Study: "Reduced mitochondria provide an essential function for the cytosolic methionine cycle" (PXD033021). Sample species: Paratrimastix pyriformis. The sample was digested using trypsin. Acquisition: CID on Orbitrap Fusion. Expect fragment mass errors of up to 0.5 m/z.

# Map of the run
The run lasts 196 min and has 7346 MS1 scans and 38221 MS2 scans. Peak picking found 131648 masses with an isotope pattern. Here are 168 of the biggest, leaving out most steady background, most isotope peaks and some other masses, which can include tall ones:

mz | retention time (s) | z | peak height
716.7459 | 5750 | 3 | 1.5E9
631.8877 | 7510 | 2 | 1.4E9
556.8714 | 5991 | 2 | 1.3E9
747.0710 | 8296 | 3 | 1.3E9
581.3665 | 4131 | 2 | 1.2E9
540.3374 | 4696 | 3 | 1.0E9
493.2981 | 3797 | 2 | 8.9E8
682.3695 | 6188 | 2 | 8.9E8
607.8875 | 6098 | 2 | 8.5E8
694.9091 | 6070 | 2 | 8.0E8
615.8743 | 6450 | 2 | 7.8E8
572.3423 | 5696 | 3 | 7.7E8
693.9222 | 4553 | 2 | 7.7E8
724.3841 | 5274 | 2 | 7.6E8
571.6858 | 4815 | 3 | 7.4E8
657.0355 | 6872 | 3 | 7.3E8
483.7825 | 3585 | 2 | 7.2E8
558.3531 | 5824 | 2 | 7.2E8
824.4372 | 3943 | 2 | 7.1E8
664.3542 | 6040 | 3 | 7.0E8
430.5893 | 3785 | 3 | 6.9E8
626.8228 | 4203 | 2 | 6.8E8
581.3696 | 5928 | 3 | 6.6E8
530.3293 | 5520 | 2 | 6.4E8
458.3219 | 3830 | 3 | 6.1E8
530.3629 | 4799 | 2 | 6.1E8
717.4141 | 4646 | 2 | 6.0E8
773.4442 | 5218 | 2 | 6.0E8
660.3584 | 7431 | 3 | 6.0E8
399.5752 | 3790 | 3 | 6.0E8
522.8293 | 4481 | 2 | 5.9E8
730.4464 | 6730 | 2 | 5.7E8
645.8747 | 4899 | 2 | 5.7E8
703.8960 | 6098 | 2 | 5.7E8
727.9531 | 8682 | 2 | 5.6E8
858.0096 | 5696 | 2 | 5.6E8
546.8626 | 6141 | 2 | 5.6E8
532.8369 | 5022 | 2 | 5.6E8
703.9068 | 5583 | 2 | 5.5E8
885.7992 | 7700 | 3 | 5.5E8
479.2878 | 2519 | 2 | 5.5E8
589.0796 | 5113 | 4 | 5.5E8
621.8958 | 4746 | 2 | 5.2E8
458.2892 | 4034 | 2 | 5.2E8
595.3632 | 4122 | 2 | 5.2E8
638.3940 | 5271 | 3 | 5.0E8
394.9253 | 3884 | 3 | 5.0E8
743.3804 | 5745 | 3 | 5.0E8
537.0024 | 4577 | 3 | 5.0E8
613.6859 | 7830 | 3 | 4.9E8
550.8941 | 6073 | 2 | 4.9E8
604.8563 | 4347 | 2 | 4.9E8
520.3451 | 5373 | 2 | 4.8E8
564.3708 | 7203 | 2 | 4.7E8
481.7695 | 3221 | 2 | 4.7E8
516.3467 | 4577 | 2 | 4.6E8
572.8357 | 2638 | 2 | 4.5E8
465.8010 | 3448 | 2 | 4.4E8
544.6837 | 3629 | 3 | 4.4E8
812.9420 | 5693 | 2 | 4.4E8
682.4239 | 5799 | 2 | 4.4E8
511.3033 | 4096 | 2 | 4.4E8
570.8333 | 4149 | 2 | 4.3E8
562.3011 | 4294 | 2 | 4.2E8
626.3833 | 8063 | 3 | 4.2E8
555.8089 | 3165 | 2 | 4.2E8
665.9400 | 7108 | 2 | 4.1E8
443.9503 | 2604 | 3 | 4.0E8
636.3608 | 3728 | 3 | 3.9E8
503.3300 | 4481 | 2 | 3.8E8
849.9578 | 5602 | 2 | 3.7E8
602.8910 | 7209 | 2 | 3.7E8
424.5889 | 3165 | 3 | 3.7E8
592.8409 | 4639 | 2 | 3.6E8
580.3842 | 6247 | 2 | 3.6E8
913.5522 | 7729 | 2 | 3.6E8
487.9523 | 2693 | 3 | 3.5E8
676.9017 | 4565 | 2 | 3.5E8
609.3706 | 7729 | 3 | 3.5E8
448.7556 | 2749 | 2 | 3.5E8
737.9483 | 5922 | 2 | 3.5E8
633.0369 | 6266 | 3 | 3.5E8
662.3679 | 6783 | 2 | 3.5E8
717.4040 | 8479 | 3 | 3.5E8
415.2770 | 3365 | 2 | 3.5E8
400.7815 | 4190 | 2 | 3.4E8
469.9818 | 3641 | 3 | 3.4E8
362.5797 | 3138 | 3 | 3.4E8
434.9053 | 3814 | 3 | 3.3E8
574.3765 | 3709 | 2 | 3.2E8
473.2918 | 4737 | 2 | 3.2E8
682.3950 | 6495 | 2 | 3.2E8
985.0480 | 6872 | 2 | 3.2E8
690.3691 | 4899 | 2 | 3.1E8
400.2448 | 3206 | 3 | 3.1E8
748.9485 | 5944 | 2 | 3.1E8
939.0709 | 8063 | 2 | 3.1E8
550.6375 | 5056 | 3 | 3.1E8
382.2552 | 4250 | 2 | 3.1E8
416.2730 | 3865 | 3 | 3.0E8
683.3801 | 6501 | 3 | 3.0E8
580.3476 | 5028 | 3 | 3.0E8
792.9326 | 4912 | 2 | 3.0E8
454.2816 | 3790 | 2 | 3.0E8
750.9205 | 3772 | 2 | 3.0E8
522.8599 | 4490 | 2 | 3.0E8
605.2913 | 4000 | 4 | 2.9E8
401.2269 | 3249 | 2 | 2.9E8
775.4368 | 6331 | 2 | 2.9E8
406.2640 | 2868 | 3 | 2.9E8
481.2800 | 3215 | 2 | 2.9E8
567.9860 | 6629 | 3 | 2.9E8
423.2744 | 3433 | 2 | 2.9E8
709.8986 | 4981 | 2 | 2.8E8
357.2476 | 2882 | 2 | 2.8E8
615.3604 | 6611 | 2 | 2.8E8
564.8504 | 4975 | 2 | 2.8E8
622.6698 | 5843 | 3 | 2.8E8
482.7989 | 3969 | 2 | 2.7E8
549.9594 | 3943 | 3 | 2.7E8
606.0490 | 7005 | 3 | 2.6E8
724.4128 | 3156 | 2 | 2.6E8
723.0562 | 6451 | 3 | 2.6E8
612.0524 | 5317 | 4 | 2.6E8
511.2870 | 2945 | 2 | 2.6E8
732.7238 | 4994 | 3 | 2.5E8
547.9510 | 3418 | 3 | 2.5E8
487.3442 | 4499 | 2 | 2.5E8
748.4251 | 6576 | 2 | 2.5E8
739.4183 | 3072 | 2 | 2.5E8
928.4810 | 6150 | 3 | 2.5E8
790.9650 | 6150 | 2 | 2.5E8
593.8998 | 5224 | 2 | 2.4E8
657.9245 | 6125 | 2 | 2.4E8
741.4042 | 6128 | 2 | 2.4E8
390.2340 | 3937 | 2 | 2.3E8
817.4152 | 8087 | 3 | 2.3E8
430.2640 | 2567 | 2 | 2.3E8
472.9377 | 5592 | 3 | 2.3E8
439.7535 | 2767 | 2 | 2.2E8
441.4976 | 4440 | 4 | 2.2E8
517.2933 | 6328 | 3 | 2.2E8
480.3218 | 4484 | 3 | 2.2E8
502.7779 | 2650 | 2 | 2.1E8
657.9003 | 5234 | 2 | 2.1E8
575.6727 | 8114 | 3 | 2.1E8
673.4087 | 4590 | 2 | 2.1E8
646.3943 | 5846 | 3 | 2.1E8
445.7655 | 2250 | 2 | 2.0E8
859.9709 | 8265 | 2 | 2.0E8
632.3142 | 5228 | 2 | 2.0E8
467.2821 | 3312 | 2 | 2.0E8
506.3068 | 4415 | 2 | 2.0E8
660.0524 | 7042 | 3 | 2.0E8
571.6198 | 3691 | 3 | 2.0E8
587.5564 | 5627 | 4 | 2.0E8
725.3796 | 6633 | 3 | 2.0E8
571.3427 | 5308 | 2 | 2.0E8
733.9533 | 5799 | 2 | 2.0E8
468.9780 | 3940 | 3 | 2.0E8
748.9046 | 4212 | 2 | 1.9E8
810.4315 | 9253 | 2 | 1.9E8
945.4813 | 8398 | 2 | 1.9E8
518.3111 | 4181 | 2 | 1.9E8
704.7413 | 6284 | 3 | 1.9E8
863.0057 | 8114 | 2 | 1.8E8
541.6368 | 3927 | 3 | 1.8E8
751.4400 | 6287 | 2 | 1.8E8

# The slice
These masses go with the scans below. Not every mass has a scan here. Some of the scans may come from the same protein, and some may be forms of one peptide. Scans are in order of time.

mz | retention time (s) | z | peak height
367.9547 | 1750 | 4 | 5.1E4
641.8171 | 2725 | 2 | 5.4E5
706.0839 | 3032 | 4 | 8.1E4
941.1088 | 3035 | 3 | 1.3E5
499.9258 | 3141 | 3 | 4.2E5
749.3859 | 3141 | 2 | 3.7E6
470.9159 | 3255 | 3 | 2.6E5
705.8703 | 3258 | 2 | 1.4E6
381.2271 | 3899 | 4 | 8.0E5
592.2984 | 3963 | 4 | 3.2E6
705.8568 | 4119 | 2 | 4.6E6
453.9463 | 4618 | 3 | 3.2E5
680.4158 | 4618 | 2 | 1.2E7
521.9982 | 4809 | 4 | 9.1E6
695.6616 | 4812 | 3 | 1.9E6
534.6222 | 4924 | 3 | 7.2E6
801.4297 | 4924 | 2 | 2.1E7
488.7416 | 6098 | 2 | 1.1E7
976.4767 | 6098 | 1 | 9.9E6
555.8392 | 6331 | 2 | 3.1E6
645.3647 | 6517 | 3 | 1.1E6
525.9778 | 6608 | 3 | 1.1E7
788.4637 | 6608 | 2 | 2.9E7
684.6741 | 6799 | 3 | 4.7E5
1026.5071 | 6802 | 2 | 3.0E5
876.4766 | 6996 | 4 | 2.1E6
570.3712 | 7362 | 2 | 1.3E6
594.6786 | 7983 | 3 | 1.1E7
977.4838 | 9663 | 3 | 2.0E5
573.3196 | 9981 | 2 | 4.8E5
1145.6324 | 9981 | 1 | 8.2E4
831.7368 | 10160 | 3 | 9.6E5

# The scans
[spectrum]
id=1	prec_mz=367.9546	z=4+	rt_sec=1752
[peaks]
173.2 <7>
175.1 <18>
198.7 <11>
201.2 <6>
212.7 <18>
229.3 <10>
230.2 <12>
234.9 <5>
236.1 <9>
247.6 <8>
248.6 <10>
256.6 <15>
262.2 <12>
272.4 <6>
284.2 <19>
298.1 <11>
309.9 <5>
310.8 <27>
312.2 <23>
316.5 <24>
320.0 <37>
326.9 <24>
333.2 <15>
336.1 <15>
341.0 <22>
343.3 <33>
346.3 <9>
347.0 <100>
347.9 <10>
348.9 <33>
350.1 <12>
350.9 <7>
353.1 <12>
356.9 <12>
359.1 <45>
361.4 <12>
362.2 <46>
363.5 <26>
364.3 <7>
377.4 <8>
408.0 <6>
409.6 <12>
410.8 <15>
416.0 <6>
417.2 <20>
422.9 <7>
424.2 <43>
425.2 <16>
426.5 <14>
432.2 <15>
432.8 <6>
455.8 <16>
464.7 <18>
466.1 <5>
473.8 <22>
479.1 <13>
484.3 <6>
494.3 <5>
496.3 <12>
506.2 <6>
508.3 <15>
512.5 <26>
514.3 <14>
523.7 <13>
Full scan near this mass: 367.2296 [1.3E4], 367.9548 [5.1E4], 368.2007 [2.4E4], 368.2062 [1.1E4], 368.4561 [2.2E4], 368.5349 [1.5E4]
Peak identities:
y1+ 175.1
y2+ 312.2
b7+++ 320.0
b5++ 362.2
b6++ 410.8
b2+ 424.2
y3+ 425.2
y8++ 473.8
y4-H2O+ 494.3
Interpretation: (tmt)-GHVEAPHSIHR, probability 0.99
Source protein: YgeY family selenium metabolism-linked hydrolase (PAPYR_7431, A0ABQ8UGZ3)

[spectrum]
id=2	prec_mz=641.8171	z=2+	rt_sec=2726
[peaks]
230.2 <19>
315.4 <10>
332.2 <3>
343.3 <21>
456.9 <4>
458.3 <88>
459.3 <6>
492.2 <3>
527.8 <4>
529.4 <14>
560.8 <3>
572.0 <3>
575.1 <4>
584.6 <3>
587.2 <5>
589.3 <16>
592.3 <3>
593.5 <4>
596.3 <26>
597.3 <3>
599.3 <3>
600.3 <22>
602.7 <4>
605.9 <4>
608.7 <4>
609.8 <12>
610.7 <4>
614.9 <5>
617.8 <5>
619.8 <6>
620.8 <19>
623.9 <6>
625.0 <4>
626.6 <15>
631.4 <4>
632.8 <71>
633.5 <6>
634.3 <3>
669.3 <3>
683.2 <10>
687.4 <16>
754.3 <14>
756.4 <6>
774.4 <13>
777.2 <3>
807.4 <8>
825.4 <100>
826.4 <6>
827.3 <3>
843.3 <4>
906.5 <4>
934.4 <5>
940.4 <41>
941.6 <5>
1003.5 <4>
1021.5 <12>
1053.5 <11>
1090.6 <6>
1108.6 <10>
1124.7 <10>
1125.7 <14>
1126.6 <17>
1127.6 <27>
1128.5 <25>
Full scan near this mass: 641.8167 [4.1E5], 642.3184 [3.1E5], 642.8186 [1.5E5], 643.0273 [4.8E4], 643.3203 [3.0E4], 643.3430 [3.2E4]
Peak identities:
a1+ 315.4
y3-NH3+ 332.2
b1+ 343.3
b2+ 458.3
b2+ M+1 459.3
y4-NH3+ 492.2
b3+ 529.4
y5+ 596.3
y5+ M+1 597.3
b4+ 600.3
p-H2O++ 632.8
b5-H2O+ 669.3
y6+ 683.2
b5+ 687.4
y7+ 754.3
b6-H2O+ 756.4
b6+ 774.4
y8-H2O+ 807.4
y8+ 825.4
y8+ M+1 826.4
a7+ 906.5
b7+ 934.4
y9+ 940.4
b8-H2O+ 1003.5
b8+ 1021.5
b9-H2O+ 1090.6
b9+ 1108.6
Interpretation: (tmt)-LDAASSC(cam)SSR, probability 0.99
Source protein: Uncharacterized protein (PAPYR_12262, A0ABQ8U5T9)

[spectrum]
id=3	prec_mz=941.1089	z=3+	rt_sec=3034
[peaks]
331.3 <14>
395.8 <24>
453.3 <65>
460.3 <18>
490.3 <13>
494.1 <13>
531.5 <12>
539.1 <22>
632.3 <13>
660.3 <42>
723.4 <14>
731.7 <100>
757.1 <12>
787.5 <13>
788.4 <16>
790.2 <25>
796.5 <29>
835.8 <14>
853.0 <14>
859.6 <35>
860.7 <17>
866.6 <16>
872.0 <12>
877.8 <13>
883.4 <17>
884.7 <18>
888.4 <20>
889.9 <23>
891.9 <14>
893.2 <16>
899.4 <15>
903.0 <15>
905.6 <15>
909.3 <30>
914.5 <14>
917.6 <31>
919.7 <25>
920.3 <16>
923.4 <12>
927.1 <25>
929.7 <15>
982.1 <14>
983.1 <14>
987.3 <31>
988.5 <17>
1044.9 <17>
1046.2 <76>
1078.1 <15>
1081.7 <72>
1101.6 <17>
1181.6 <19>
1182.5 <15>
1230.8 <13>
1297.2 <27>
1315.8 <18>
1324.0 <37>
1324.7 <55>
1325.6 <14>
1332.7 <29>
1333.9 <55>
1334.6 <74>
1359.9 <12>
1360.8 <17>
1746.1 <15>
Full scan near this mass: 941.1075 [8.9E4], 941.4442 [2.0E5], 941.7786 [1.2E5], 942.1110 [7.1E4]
Peak identities:
b1+ or y3++ 331.3
y4++ 395.8
y5++ 453.3
b2+ 460.3
y13+++ or b3+ 531.5
a4+ 632.3
b4+ 660.3
y12++ 731.7
y13-H2O++ 787.5
b6+ 788.4
y13++ 796.5
b7+ 859.6
b7+ M+1 860.7
y5-NH3+ or a8+ 888.4
y5+ 905.6
y16++ 917.6
y18++ 982.1
b9+ 987.3
b9+ M+1 988.5
y20++ 1046.2
y21++ 1081.7
b11+ 1101.6
y23++ 1181.6
b24++ 1324.0
y10+ 1334.6
Interpretation: (tmt)-TEAEAGAGAGGEEGAGAEGDDEK(tmt)ER, probability 0.99
Source protein: Rna binding protein (PAPYR_7728, A0ABQ8UCA4)

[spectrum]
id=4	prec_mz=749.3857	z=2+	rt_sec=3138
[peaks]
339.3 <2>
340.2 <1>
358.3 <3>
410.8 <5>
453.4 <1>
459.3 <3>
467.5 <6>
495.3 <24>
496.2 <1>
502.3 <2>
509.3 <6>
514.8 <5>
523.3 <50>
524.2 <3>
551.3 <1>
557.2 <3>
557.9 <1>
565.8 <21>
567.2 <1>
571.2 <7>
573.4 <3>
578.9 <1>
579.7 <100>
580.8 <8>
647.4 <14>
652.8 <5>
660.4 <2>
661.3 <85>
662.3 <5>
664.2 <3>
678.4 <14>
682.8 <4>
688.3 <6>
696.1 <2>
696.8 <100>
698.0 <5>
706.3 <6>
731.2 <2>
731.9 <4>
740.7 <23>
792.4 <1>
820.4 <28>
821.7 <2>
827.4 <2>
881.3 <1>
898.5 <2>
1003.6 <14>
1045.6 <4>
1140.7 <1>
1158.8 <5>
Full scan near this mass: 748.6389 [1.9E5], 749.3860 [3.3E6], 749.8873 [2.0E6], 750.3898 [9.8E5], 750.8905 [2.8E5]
Peak identities:
b2+ 358.3
a3+ 467.5
b3+ 495.3
b3+ M+1 496.2
b8++ 523.3
b9++ 579.7
b10++ or y6-NH3+ 661.3
y6+ 678.4
b5-H2O+ 688.3
b11++ 696.8
b5+ 706.3
p-H2O++ 740.7
b6+ 820.4
y9+ 1003.6
b8+ 1045.6
b9+ 1158.8
Interpretation: (tmt)-GAHPNNPQIYAS, probability 0.99
Source protein: YgeY family selenium metabolism-linked hydrolase (PAPYR_7431, A0ABQ8UGZ3)

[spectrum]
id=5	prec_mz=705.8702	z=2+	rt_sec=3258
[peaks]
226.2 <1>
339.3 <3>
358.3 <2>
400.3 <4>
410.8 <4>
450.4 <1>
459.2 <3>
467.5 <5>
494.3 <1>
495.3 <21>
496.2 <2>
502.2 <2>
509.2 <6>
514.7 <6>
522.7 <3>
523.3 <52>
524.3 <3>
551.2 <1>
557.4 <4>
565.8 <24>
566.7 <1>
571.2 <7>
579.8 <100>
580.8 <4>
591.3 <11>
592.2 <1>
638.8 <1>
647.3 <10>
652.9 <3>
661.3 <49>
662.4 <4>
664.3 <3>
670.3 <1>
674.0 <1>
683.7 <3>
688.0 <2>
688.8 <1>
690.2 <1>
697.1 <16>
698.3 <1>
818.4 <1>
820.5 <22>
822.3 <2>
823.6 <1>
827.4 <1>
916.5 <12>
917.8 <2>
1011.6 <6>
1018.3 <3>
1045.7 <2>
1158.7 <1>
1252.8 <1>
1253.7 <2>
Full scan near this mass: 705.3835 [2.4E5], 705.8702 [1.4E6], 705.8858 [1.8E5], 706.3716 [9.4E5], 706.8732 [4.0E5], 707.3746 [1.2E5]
Against scan 4, this peptide measures about 87.03 Da lighter. Shared peaks include that scan's b3+, b6+, b8++ and b9++. Shifted by that mass: that scan's y6+ to 591.3 (y5+ here), y9+ to 916.5 (y8+ here).
Peak identities:
b6++ 410.8
a3+ 467.5
b3+ 495.3
b3+ M+1 496.2
b8++ 523.3
b9++ 579.8
y5+ 591.3
b10++ 661.3
p-H2O++ 697.1
b6+ 820.5
y8+ 916.5
Interpretation: (tmt)-GAHPNNPQIYA, probability 0.99
Source protein: YgeY family selenium metabolism-linked hydrolase (PAPYR_7431, A0ABQ8UGZ3)

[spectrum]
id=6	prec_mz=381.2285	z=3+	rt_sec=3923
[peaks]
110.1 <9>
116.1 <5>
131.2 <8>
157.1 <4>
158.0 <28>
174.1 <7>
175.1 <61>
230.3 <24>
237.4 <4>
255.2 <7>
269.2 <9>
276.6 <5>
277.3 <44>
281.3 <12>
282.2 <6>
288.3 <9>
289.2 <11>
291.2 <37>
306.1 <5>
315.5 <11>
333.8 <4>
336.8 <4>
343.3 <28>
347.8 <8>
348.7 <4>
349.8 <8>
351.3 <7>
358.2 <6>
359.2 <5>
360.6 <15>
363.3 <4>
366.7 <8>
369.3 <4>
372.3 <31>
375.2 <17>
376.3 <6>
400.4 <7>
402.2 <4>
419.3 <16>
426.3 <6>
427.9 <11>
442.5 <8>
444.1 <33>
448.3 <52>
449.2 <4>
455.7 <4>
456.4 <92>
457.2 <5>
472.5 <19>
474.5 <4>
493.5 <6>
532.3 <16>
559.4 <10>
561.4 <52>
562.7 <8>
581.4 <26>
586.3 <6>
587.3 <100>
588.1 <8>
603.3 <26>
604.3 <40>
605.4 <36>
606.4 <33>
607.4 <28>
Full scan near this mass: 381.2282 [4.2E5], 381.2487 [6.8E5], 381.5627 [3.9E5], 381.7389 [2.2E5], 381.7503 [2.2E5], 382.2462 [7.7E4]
Peak identities:
Imm-H 110.1
y1-H2O+ 157.1
y1+ 175.1
y4++ 281.3
y2+ 288.3
b3++ 291.2
b1+ 343.3
b4++ 347.8
y5++ 349.8
p-H2O+++ 375.2
y6++ 400.4
b2-H2O+ 426.3
b5++ 427.9
y3+ 448.3
y3+ M+1 449.2
y4+ 561.4
b3+ 581.4
Interpretation: (tmt)-LTHLC(cam)LR, probability 0.99
Source protein: a variant or close relative of Uncharacterized protein (PAPYR_513, A0ABQ8UWP6)

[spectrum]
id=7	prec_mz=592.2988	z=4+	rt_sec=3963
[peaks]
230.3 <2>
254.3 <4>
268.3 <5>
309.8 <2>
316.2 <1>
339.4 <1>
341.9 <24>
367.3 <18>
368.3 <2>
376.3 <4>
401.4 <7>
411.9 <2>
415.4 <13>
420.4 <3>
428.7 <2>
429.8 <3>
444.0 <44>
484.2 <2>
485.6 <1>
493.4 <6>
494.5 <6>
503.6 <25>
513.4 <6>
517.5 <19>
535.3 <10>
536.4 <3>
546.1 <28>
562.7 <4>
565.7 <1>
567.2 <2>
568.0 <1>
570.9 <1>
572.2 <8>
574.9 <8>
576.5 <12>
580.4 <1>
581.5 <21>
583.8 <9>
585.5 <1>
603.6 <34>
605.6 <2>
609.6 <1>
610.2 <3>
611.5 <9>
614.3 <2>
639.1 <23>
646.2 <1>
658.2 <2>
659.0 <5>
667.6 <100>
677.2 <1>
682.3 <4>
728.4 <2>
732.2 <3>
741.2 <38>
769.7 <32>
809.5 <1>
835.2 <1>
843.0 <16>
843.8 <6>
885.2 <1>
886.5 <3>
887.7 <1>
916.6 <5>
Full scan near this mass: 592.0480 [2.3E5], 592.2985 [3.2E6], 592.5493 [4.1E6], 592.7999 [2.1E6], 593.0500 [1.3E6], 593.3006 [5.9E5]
Peak identities:
b3++ 268.3
b4++ 341.9
b1+ 367.3
b1+ M+1 368.3
y1+ 376.3
b5++ 415.4
b6++ 444.0
y6++ 493.4
y2+ 513.4
b7++ 517.5
b3+ 535.3
b3+ M+1 536.4
b8++ 546.1
b9-H2O++ 572.2
y7++ 574.9
b9++ 581.5
y8++ 603.6
y14+++ 611.5
y9++ 639.1
y10++ or y16+++ 667.6
b4+ 682.3
y11++ 741.2
y12++ 769.7
y13++ 843.0
b6+ 886.5
b6+ M+1 887.7
y14++ 916.6
Interpretation: (tmt)-HPAM(ox)FGFGAGYEQNTHK(tmt), probability 0.99
Source protein: YgeY family selenium metabolism-linked hydrolase (PAPYR_7431, A0ABQ8UGZ3)

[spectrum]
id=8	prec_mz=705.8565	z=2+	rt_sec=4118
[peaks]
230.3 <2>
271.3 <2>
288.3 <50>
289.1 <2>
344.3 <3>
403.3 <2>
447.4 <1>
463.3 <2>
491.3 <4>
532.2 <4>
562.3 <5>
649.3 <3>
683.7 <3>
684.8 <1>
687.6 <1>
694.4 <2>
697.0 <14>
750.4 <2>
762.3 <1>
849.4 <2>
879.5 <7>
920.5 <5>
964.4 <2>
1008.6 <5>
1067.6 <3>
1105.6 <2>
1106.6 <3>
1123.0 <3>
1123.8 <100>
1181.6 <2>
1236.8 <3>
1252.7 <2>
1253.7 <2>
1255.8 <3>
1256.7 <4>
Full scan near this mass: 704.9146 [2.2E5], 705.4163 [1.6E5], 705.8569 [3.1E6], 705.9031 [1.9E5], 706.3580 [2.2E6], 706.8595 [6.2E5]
Peak identities:
y2-NH3+ 271.3
y2+ 288.3
b1+ 344.3
y3+ 403.3
a2+ 463.3
b2+ 491.3
y4+ 532.2
b3+ 562.3
b4+ 649.3
p-H2O++ 697.0
b5+ 750.4
y7+ 849.4
b6+ 879.5
y8+ 920.5
b7+ 1008.6
y9+ 1067.6
b8-H2O+ 1105.6
b8-NH3+ 1106.6
b8+ 1123.8
b9+ 1236.8
Interpretation: (tmt)-NFASTEEDIR, probability 0.99
Source protein: Rna binding protein (PAPYR_7728, A0ABQ8UCA4)

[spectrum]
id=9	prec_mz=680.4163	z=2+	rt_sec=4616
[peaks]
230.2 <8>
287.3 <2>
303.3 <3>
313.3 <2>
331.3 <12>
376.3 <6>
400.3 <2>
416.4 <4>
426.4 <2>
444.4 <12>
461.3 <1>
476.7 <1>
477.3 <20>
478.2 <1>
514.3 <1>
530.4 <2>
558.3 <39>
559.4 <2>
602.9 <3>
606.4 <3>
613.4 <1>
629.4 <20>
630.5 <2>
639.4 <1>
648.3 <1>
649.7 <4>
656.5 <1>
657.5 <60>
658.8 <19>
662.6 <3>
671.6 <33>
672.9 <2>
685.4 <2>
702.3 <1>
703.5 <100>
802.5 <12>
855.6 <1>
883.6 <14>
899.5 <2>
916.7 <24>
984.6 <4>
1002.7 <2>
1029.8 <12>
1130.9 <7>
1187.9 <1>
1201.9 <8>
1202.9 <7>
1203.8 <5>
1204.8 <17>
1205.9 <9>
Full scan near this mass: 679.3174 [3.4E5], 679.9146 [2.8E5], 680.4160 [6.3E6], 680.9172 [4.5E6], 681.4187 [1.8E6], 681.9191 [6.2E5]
Peak identities:
a1+ 303.3
b1+ 331.3
y1+ 376.3
a2+ 416.4
b2-H2O+ 426.4
b2+ 444.4
y2+ 477.3
y2+ M+1 478.2
a3+ 530.4
b3+ 558.3
b3+ M+1 559.4
y3+ 606.4
a4+ 629.4
b4+ 657.5
p-H2O++ 671.6
y4+ 703.5
y5+ 802.5
b6+ 883.6
y6-NH3+ 899.5
y6+ 916.7
b7+ 984.6
y7+ 1029.8
Interpretation: (tmt)-TINVPETK(tmt), probability 0.99
Source protein: YgeY family selenium metabolism-linked hydrolase (PAPYR_7431, A0ABQ8UGZ3)

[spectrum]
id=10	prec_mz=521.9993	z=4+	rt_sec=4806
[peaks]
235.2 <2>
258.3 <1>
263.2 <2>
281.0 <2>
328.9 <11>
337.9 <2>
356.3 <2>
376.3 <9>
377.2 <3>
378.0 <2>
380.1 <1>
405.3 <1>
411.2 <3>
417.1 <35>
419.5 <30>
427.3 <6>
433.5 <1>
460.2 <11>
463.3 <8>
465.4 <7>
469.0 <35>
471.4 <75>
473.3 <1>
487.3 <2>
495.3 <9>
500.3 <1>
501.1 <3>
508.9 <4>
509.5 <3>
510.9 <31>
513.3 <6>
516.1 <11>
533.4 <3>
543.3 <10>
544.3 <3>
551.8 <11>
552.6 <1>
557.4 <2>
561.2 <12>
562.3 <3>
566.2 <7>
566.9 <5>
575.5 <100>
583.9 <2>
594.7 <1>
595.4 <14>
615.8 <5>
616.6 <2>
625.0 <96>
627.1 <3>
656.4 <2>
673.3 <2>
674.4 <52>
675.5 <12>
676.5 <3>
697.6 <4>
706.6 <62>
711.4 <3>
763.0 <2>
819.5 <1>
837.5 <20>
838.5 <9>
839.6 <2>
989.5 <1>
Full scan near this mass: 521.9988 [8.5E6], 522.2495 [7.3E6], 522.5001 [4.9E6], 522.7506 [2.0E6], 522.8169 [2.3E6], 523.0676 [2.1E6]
Peak identities:
y10+++ 417.1
b5++ 419.5
y7++ 460.2
b6++ 469.0
y11+++ 471.4
y8++ 510.9
b3-H2O+ 543.3
b3-H2O+ M+1 544.3
b3+ 561.2
b3+ M+1 562.3
y9-H2O++ 566.2
y9++ 575.5
y10-H2O++ 615.8
y10++ 625.0
b4+ 674.4
b4+ M+1 675.5
y11++ 706.6
y12++ 763.0
b5+ 837.5
b5+ M+1 838.5
Interpretation: (tmt)-FPSLYVETC(cam)AHEEHH, probability 0.99
Source protein: YgeY family selenium metabolism-linked hydrolase (PAPYR_7431, A0ABQ8UGZ3)

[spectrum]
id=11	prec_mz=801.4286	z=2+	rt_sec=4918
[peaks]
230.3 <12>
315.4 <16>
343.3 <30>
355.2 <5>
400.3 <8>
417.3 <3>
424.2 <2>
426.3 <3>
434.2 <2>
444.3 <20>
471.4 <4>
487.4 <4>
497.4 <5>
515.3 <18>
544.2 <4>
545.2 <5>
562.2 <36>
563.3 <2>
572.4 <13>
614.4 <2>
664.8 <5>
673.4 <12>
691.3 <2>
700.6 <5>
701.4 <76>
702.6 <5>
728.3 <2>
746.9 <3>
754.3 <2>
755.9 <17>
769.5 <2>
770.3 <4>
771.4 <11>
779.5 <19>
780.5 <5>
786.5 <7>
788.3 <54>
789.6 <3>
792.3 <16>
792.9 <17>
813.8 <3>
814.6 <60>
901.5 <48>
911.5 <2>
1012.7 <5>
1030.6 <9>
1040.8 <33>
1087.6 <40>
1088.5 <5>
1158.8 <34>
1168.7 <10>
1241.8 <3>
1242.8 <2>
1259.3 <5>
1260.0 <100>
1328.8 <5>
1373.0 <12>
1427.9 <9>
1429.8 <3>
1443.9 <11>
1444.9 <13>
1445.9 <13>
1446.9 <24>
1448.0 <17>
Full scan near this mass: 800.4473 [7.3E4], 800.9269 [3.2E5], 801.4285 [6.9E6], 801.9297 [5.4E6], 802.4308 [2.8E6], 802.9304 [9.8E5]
Peak identities:
a1+ 315.4
b1+ 343.3
y3-NH3+ 417.3
b2-H2O+ 426.3
y3+ 434.2
b2+ 444.3
a3+ 487.4
b3-H2O+ 497.4
b3+ 515.3
y4-NH3+ 545.2
y4+ 562.2
y4+ M+1 563.3
b4+ 572.4
a5+ or y5-H2O+ 673.4
y5+ 691.3
b5+ 701.4
b5+ M+1 702.6
y6-H2O+ 770.3
y6-NH3+ 771.4
a6+ 786.5
y6+ 788.3
p-H2O++ 792.3
b6+ 814.6
y7+ 901.5
b7+ 911.5
y8+ 1030.6
b8+ 1040.8
y9+ 1087.6
y9+ M+1 1088.5
y10+ 1158.8
b9+ 1168.7
y11-H2O+ 1241.8
y11+ 1260.0
b10+ 1328.8
b11+ 1427.9
Interpretation: (tmt)-ITAGELPEQC(cam)VR, probability 0.99
Source protein: YgeY family selenium metabolism-linked hydrolase (PAPYR_7431, A0ABQ8UGZ3)

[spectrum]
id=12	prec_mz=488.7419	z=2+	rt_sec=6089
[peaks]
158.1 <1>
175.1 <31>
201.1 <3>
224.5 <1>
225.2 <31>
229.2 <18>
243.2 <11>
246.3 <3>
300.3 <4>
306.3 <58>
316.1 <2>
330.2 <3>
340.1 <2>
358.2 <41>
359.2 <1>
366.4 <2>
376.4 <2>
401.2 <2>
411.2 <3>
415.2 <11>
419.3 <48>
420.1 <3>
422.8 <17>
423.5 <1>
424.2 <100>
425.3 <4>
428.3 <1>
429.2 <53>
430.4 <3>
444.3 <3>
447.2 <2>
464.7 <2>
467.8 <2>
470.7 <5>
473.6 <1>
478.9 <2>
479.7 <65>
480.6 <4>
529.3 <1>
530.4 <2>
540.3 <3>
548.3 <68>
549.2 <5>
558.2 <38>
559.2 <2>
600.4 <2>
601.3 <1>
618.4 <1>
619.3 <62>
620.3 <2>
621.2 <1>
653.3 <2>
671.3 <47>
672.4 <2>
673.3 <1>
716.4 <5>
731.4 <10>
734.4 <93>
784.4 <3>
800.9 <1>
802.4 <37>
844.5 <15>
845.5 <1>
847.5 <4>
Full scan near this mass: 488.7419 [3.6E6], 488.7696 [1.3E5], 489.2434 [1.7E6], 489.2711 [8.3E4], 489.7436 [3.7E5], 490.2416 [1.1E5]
Peak identities:
y1+ 175.1
b2-H2O+ 225.2
b2+ 243.2
y2+ 306.3
a3+ 330.2
b3-H2O+ 340.1
b3+ 358.2
b3+ M+1 359.2
b4-H2O+ 411.2
y7-H2O++ 415.2
y3+ 419.3
y3+ M+1 420.1
y7++ 424.2
b4+ 429.2
b4+ M+1 430.4
p-H2O++ 479.7
b5-H2O+ 540.3
y4+ 548.3
y4+ M+1 549.2
b5+ 558.2
b5+ M+1 559.2
y5+ 619.3
y5+ M+1 620.3
b6-H2O+ 653.3
b6+ 671.3
b6+ M+1 672.4
y6-H2O+ 716.4
y6+ 734.4
b7-H2O+ 784.4
b7+ 802.4
y7+ 847.5
Interpretation: (ac)-SLDAEIMR, probability 0.99
Source protein: YgeY family selenium metabolism-linked hydrolase (PAPYR_7431, A0ABQ8UGZ3)

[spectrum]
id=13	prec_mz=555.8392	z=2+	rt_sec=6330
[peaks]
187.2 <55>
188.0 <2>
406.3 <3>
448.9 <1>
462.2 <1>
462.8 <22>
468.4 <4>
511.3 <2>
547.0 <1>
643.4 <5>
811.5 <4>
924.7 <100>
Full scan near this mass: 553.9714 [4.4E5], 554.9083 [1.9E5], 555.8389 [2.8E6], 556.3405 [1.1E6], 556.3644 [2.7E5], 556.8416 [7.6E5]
Peak identities:
y2+ 187.2
y5+ 468.4
b4+ 643.4
b6+ 811.5
b7+ 924.7
Interpretation: (tmt)-NVVTPAIPA, probability 0.85
Source protein: YgeY family selenium metabolism-linked hydrolase (PAPYR_7431, A0ABQ8UGZ3)

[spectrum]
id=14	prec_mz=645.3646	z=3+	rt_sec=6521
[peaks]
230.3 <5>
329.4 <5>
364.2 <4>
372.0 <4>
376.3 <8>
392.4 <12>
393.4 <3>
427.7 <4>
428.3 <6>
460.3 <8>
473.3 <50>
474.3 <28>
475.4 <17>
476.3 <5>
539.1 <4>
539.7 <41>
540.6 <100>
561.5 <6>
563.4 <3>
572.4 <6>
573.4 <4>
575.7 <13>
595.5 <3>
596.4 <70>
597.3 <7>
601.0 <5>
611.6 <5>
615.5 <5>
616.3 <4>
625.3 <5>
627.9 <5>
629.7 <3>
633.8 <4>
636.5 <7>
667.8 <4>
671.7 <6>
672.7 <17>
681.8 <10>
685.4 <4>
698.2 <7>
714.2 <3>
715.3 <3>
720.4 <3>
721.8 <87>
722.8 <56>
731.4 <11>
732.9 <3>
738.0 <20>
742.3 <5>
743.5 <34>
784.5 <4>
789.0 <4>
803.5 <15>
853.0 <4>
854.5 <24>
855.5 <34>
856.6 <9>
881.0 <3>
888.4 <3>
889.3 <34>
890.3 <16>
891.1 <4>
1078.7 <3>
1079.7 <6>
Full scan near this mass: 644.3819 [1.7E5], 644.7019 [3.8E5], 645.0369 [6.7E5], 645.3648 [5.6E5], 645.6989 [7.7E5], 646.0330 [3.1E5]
Peak identities:
y1+ 376.3
b2+ 460.3
y9++ 596.4
y11-H2O++ or y11-NH3++ 672.7
y11++ 681.8
y12++ 738.0
b5+ 743.5
y5+ 803.5
Interpretation: (tmt)-DDLLGMGAEATVRK(tmt), probability 0.70
Source protein: non-specific serine/threonine protein kinase (PAPYR_3434, A0ABQ8UMK4), if the peptide is right

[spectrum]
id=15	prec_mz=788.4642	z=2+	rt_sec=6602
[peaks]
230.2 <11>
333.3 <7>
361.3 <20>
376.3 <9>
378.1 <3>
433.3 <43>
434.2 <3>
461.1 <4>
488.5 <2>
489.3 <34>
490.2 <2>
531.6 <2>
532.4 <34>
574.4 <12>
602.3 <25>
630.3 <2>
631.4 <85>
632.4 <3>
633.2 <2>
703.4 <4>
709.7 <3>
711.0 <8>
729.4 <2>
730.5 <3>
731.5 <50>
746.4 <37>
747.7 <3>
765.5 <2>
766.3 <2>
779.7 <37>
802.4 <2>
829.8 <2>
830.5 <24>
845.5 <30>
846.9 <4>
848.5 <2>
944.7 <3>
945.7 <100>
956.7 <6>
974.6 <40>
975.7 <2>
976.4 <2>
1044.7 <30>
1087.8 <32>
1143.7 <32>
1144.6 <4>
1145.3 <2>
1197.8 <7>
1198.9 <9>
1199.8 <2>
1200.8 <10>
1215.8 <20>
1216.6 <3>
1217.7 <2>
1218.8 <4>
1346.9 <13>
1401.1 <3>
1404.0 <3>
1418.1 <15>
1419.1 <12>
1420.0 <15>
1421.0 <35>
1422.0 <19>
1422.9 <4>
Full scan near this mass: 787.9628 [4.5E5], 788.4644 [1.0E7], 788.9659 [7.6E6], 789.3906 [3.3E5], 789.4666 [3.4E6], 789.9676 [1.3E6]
Peak identities:
a1+ 333.3
b1+ 361.3
y1+ 376.3
y2+ 433.3
y2+ M+1 434.2
b2+ 489.3
b2+ M+1 490.2
y3+ 532.4
a3+ 574.4
b3+ 602.3
y4+ 631.4
y4+ M+1 632.4
a4+ 703.4
b4+ 731.5
y5+ 746.4
p-H2O++ 779.7
b5+ 830.5
y6+ 845.5
b6+ 945.7
y7-H2O+ 956.7
y7+ 974.6
y7+ M+1 975.7
b7+ 1044.7
y8+ 1087.8
b8+ 1143.7
b8+ M+1 1144.6
y9-H2O+ 1197.8
b9+ 1200.8
y9+ 1215.8
y9+ M+1 1216.6
Interpretation: (tmt)-MQIEVDVVGK(tmt), probability 0.99
Source protein: YgeY family selenium metabolism-linked hydrolase (PAPYR_7431, A0ABQ8UGZ3)

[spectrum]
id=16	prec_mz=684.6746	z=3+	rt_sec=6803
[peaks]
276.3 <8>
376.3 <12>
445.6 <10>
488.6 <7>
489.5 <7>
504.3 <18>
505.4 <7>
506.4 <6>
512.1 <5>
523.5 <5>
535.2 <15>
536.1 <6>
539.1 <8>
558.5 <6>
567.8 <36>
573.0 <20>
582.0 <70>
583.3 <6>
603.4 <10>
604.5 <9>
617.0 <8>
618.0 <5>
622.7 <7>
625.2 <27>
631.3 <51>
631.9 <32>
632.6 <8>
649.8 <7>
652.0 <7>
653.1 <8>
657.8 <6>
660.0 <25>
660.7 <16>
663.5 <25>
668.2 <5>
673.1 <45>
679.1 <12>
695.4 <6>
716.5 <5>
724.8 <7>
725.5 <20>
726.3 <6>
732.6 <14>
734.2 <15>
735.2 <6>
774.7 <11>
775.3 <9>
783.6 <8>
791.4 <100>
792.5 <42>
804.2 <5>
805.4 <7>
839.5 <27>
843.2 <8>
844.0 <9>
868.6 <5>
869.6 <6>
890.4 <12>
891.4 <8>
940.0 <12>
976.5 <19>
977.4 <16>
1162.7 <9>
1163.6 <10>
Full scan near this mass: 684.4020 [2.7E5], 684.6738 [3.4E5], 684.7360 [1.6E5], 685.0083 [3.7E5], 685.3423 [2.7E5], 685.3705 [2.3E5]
Peak identities:
y2+ 276.3
y8++ 445.6
y4+ 535.2
y4+ M+1 536.1
y9++ 539.1
b7-H2O++ 573.0
b7++ 582.0
b3+ 603.4
b8++ 631.3
b9++ 660.0
y5+ 663.5
b10++ 695.4
y12++ 725.5
b4+ 732.6
y6+ 734.2
y6+ M+1 735.2
y7+ 791.4
y7+ M+1 792.5
b12++ 839.5
y8+ 890.4
y8+ M+1 891.4
b6+ 976.5
b7+ 1162.7
Interpretation: (tmt)-YLPEEDWVGAQC(cam)VTR, probability 0.99
Source protein: Uncharacterized protein (PAPYR_12262, A0ABQ8U5T9)

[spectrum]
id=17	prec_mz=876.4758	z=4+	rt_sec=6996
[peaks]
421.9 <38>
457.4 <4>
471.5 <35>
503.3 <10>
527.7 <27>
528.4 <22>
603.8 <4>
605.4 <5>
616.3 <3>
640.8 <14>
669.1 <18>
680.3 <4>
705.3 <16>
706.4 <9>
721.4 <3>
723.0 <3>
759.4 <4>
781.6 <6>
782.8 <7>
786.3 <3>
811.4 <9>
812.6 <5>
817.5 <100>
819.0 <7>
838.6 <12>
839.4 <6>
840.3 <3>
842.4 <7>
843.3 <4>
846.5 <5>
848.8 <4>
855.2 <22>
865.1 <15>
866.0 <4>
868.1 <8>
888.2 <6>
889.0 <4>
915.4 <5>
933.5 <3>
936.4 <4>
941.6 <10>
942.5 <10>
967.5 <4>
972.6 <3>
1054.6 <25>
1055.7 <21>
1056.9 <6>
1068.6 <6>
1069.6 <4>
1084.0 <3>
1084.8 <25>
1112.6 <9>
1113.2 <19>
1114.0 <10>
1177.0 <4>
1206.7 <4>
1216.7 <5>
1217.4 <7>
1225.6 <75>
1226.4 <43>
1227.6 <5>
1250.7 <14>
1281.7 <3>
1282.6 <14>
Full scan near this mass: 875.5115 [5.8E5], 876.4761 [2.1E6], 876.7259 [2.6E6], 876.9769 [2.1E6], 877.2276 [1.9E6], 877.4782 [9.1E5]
Peak identities:
b5++ 421.9
b6++ 471.5
b7++ 527.7
b10++ 640.8
b11++ 669.1
y4+ 680.3
b4+ 705.3
b4+ M+1 706.4
y5+ 781.6
y22+++ 817.5
y6+ or b14++ 838.6
b5+ 842.4
b5+ M+1 843.3
y14++ 865.1
b6+ 941.6
y7+ 967.5
b7+ 1054.6
b7+ M+1 1055.7
y8+ 1068.6
y8+ M+1 1069.6
y19++ 1112.6
y22++ 1225.6
y23++ 1281.7
Interpretation: (tmt)-YVVNHVLPGAGPEIVPDVVIHTEGTGC(cam)SK(tmt), probability 0.99
Source protein: YgeY family selenium metabolism-linked hydrolase (PAPYR_7431, A0ABQ8UGZ3)

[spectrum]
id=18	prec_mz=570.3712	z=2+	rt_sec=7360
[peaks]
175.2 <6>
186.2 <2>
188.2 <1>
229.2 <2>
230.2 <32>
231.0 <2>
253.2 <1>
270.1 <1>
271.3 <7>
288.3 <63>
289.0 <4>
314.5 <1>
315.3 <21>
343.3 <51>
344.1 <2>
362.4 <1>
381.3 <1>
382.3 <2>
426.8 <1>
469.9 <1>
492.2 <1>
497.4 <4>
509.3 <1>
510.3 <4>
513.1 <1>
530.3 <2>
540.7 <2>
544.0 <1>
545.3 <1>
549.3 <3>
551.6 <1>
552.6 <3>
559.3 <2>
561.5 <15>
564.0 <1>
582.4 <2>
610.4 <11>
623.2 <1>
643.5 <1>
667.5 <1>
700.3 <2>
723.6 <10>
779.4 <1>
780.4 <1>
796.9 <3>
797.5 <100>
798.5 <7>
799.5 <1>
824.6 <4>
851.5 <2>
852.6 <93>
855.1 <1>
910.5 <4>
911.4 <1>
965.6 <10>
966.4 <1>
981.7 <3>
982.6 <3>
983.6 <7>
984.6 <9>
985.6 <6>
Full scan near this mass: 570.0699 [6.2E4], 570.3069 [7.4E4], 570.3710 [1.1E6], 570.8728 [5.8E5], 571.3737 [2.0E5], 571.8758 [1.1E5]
Peak identities:
y1+ 175.2
y2-NH3+ 271.3
y2+ 288.3
a1+ 315.3
b1+ 343.3
b3+ 497.4
p-H2O++ 561.5
b4+ 610.4
b5+ 723.6
y7+ 797.5
y7+ M+1 798.5
a6+ 824.6
b6+ 852.6
b7+ 965.6
b7+ M+1 966.4
Interpretation: (tmt)-LPGLLELR, probability 0.98
Source protein: Uncharacterized protein (PAPYR_513, A0ABQ8UWP6)

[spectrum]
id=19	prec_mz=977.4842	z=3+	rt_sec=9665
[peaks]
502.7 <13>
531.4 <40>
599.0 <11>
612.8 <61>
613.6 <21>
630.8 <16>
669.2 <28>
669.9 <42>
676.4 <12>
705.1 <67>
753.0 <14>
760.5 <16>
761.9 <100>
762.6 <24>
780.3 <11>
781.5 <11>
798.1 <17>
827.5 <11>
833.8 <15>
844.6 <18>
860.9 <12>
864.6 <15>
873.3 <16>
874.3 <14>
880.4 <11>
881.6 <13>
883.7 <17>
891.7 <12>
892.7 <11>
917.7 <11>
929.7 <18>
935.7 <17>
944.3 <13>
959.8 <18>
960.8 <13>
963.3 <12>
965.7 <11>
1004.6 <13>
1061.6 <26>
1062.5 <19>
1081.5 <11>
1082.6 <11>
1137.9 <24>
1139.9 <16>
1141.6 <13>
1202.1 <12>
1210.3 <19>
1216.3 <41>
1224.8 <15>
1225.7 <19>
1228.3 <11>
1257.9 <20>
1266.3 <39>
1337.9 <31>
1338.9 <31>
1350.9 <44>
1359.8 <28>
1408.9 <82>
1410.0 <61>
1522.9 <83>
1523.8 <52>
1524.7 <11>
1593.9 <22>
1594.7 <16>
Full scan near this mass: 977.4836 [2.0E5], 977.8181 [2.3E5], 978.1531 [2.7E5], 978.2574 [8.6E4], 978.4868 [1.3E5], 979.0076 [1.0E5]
Peak identities:
b8++ 531.4
b4+ 676.4
b11++ 705.1
y12++ 761.9
y6+ 781.5
b6+ 891.7
y15++ 935.7
b7+ 1004.6
b8+ 1061.6
b8+ M+1 1062.5
y8+ 1081.5
b9+ 1224.8
b10+ 1337.9
b10+ M+1 1338.9
b11+ 1408.9
b11+ M+1 1410.0
y12+ 1522.9
y12+ M+1 1523.8
y13+ 1593.9
y13+ M+1 1594.7
Interpretation: (tmt)-AFLDSQLGYLAPQSEWNEC(cam)LFGR, probability 0.90
Source protein: YgeY family selenium metabolism-linked hydrolase (PAPYR_7431, A0ABQ8UGZ3)

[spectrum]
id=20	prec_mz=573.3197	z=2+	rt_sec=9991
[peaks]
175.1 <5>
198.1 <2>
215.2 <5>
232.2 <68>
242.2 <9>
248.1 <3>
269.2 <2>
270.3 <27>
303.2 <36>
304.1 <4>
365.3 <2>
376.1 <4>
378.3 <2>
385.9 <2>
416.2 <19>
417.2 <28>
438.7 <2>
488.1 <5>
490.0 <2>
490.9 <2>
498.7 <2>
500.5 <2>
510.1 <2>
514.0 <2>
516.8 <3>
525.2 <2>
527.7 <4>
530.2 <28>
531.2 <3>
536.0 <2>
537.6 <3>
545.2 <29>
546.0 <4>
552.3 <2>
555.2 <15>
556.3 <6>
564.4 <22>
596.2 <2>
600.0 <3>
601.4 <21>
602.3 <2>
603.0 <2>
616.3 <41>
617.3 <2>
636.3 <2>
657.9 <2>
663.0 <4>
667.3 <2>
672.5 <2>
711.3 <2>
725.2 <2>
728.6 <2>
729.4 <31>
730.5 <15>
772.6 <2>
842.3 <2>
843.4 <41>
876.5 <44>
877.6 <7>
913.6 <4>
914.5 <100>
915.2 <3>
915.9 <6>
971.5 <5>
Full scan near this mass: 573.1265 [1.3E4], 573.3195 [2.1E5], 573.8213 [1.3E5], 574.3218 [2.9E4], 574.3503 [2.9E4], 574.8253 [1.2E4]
Peak identities:
y1+ 175.1
y2-NH3+ 215.2
y2+ 232.2
a3+ 242.2
b3+ 270.3
y3+ 303.2
y4+ 416.2
b4+ 417.2
y10++ 516.8
b5+ 530.2
b5+ M+1 531.2
y5+ 545.2
p-H2O++ 564.4
b6+ 601.4
b6+ M+1 602.3
y6+ 616.3
y6+ M+1 617.3
y7+ 729.4
y7+ M+1 730.5
b8+ 843.4
y8+ 876.5
y8+ M+1 877.6
b9+ 914.5
b10+ 971.5
Interpretation: (ac)-AGVFLAELAGR, probability 0.99
Source protein: Programmed cell death protein 2 C-terminal domain-containing protein (PAPYR_12490, A0ABQ8U1T6)

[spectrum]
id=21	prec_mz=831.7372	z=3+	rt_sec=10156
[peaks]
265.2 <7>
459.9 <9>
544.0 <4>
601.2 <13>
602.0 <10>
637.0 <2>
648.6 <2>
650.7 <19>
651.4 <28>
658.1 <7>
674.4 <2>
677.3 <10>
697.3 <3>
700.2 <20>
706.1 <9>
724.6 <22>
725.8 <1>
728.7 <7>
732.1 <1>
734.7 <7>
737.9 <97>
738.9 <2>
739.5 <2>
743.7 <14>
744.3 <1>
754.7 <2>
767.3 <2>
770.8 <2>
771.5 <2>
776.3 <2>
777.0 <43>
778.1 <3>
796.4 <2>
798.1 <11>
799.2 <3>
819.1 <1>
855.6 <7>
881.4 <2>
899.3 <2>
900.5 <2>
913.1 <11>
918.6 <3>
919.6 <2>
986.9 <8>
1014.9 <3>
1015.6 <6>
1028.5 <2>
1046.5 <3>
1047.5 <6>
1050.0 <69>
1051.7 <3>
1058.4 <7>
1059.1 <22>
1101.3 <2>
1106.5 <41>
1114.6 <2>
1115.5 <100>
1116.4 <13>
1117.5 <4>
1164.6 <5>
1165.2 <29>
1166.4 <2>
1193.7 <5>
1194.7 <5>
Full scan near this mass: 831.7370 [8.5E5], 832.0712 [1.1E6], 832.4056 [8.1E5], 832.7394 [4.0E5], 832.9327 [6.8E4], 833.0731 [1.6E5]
Peak identities:
y2+ 265.2
b6++ 459.9
b8++ 544.0
b9++ 601.2
b10++ 650.7
b16+++ 677.3
b17-H2O+++ 700.2
b17+++ 706.1
b11++ 724.6
b18-H2O+++ 737.9
b18+++ 743.7
b19+++ 777.0
b12++ 798.1
b13++ 855.6
b14++ 913.1
b6+ 918.6
b6+ M+1 919.6
b15++ 986.9
b16++ 1014.9
b7+ 1015.6
y9-H2O+ 1028.5
y9+ 1046.5
b18++ 1115.5
b19++ 1164.6
y10+ 1193.7
Interpretation: (tmt)-HHAVEDPADVFFDDFGSIVF, probability 0.99
Source protein: YgeY family selenium metabolism-linked hydrolase (PAPYR_7431, A0ABQ8UGZ3)

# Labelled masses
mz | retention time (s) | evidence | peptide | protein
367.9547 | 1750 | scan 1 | (tmt)-GHVEAPHSIHR | YgeY family selenium metabolism-linked hydrolase (A0ABQ8UGZ3)
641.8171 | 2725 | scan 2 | (tmt)-LDAASSC(cam)SSR | Uncharacterized protein (A0ABQ8U5T9)
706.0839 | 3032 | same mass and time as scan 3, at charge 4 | (tmt)-TEAEAGAGAGGEEGAGAEGDDEK(tmt)ER | Rna binding protein (A0ABQ8UCA4)
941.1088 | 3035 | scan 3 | (tmt)-TEAEAGAGAGGEEGAGAEGDDEK(tmt)ER | Rna binding protein (A0ABQ8UCA4)
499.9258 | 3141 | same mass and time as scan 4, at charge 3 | (tmt)-GAHPNNPQIYAS | YgeY family selenium metabolism-linked hydrolase (A0ABQ8UGZ3)
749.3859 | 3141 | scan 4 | (tmt)-GAHPNNPQIYAS | YgeY family selenium metabolism-linked hydrolase (A0ABQ8UGZ3)
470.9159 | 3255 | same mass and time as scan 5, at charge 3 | (tmt)-GAHPNNPQIYA | YgeY family selenium metabolism-linked hydrolase (A0ABQ8UGZ3)
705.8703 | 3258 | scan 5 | (tmt)-GAHPNNPQIYA | YgeY family selenium metabolism-linked hydrolase (A0ABQ8UGZ3)
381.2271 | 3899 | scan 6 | (tmt)-LTHLC(cam)LR | a variant or close relative of Uncharacterized protein (A0ABQ8UWP6)
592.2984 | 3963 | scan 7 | (tmt)-HPAM(ox)FGFGAGYEQNTHK(tmt) | YgeY family selenium metabolism-linked hydrolase (A0ABQ8UGZ3)
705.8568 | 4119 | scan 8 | (tmt)-NFASTEEDIR | Rna binding protein (A0ABQ8UCA4)
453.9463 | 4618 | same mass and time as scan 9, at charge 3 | (tmt)-TINVPETK(tmt) | YgeY family selenium metabolism-linked hydrolase (A0ABQ8UGZ3)
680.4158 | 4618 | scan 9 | (tmt)-TINVPETK(tmt) | YgeY family selenium metabolism-linked hydrolase (A0ABQ8UGZ3)
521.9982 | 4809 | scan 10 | (tmt)-FPSLYVETC(cam)AHEEHH | YgeY family selenium metabolism-linked hydrolase (A0ABQ8UGZ3)
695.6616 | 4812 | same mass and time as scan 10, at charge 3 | (tmt)-FPSLYVETC(cam)AHEEHH | YgeY family selenium metabolism-linked hydrolase (A0ABQ8UGZ3)
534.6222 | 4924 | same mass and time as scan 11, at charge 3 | (tmt)-ITAGELPEQC(cam)VR | YgeY family selenium metabolism-linked hydrolase (A0ABQ8UGZ3)
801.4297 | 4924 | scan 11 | (tmt)-ITAGELPEQC(cam)VR | YgeY family selenium metabolism-linked hydrolase (A0ABQ8UGZ3)
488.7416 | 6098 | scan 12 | (ac)-SLDAEIMR | YgeY family selenium metabolism-linked hydrolase (A0ABQ8UGZ3)
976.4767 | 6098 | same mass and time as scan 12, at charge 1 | (ac)-SLDAEIMR | YgeY family selenium metabolism-linked hydrolase (A0ABQ8UGZ3)
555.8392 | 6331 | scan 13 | (tmt)-NVVTPAIPA | YgeY family selenium metabolism-linked hydrolase (A0ABQ8UGZ3)
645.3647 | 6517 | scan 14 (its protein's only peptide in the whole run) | (tmt)-DDLLGMGAEATVRK(tmt) (uncertain) | non-specific serine/threonine protein kinase (A0ABQ8UMK4), if the peptide is right (rests on one peptide)
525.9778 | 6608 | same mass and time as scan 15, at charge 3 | (tmt)-MQIEVDVVGK(tmt) | YgeY family selenium metabolism-linked hydrolase (A0ABQ8UGZ3)
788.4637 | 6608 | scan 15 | (tmt)-MQIEVDVVGK(tmt) | YgeY family selenium metabolism-linked hydrolase (A0ABQ8UGZ3)
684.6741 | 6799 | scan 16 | (tmt)-YLPEEDWVGAQC(cam)VTR | Uncharacterized protein (A0ABQ8U5T9)
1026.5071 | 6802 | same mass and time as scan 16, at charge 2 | (tmt)-YLPEEDWVGAQC(cam)VTR | Uncharacterized protein (A0ABQ8U5T9)
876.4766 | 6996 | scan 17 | (tmt)-YVVNHVLPGAGPEIVPDVVIHTEGTGC(cam)SK(tmt) | YgeY family selenium metabolism-linked hydrolase (A0ABQ8UGZ3)
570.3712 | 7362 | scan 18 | (tmt)-LPGLLELR | Uncharacterized protein (A0ABQ8UWP6)
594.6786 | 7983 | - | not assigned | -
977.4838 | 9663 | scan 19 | (tmt)-AFLDSQLGYLAPQSEWNEC(cam)LFGR | YgeY family selenium metabolism-linked hydrolase (A0ABQ8UGZ3)
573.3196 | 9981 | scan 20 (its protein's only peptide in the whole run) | (ac)-AGVFLAELAGR | Programmed cell death protein 2 C-terminal domain-containing protein (A0ABQ8U1T6) (rests on one peptide)
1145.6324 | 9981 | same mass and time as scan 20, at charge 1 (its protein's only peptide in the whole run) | (ac)-AGVFLAELAGR | Programmed cell death protein 2 C-terminal domain-containing protein (A0ABQ8U1T6) (rests on one peptide)
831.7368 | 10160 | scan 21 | (tmt)-HHAVEDPADVFFDDFGSIVF | YgeY family selenium metabolism-linked hydrolase (A0ABQ8UGZ3)

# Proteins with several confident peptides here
- Scans 1, 4, 5, 7, 9, 10, 11, 12, 13, 15, 17, 19 and 21: 13 peptides of YgeY family selenium metabolism-linked hydrolase (PAPYR_7431, A0ABQ8UGZ3). These scans cover residues 2-9, 65-84, 140-162, 213-241, 255-264, 336-347, 379-390, 409-428, 452-459, 469-485 and 505-519 of its 519 residues.
- Scans 2 and 16: 2 peptides of Uncharacterized protein (PAPYR_12262, A0ABQ8U5T9). These scans cover residues 216-230 and 327-336 of its 366 residues.
- Scans 3 and 8: 2 peptides of Rna binding protein (PAPYR_7728, A0ABQ8UCA4). These scans cover residues 60-69 and 215-239 of its 328 residues.
- Scans 6 and 18: 2 peptides of Uncharacterized protein (PAPYR_513, A0ABQ8UWP6) or of its close relatives.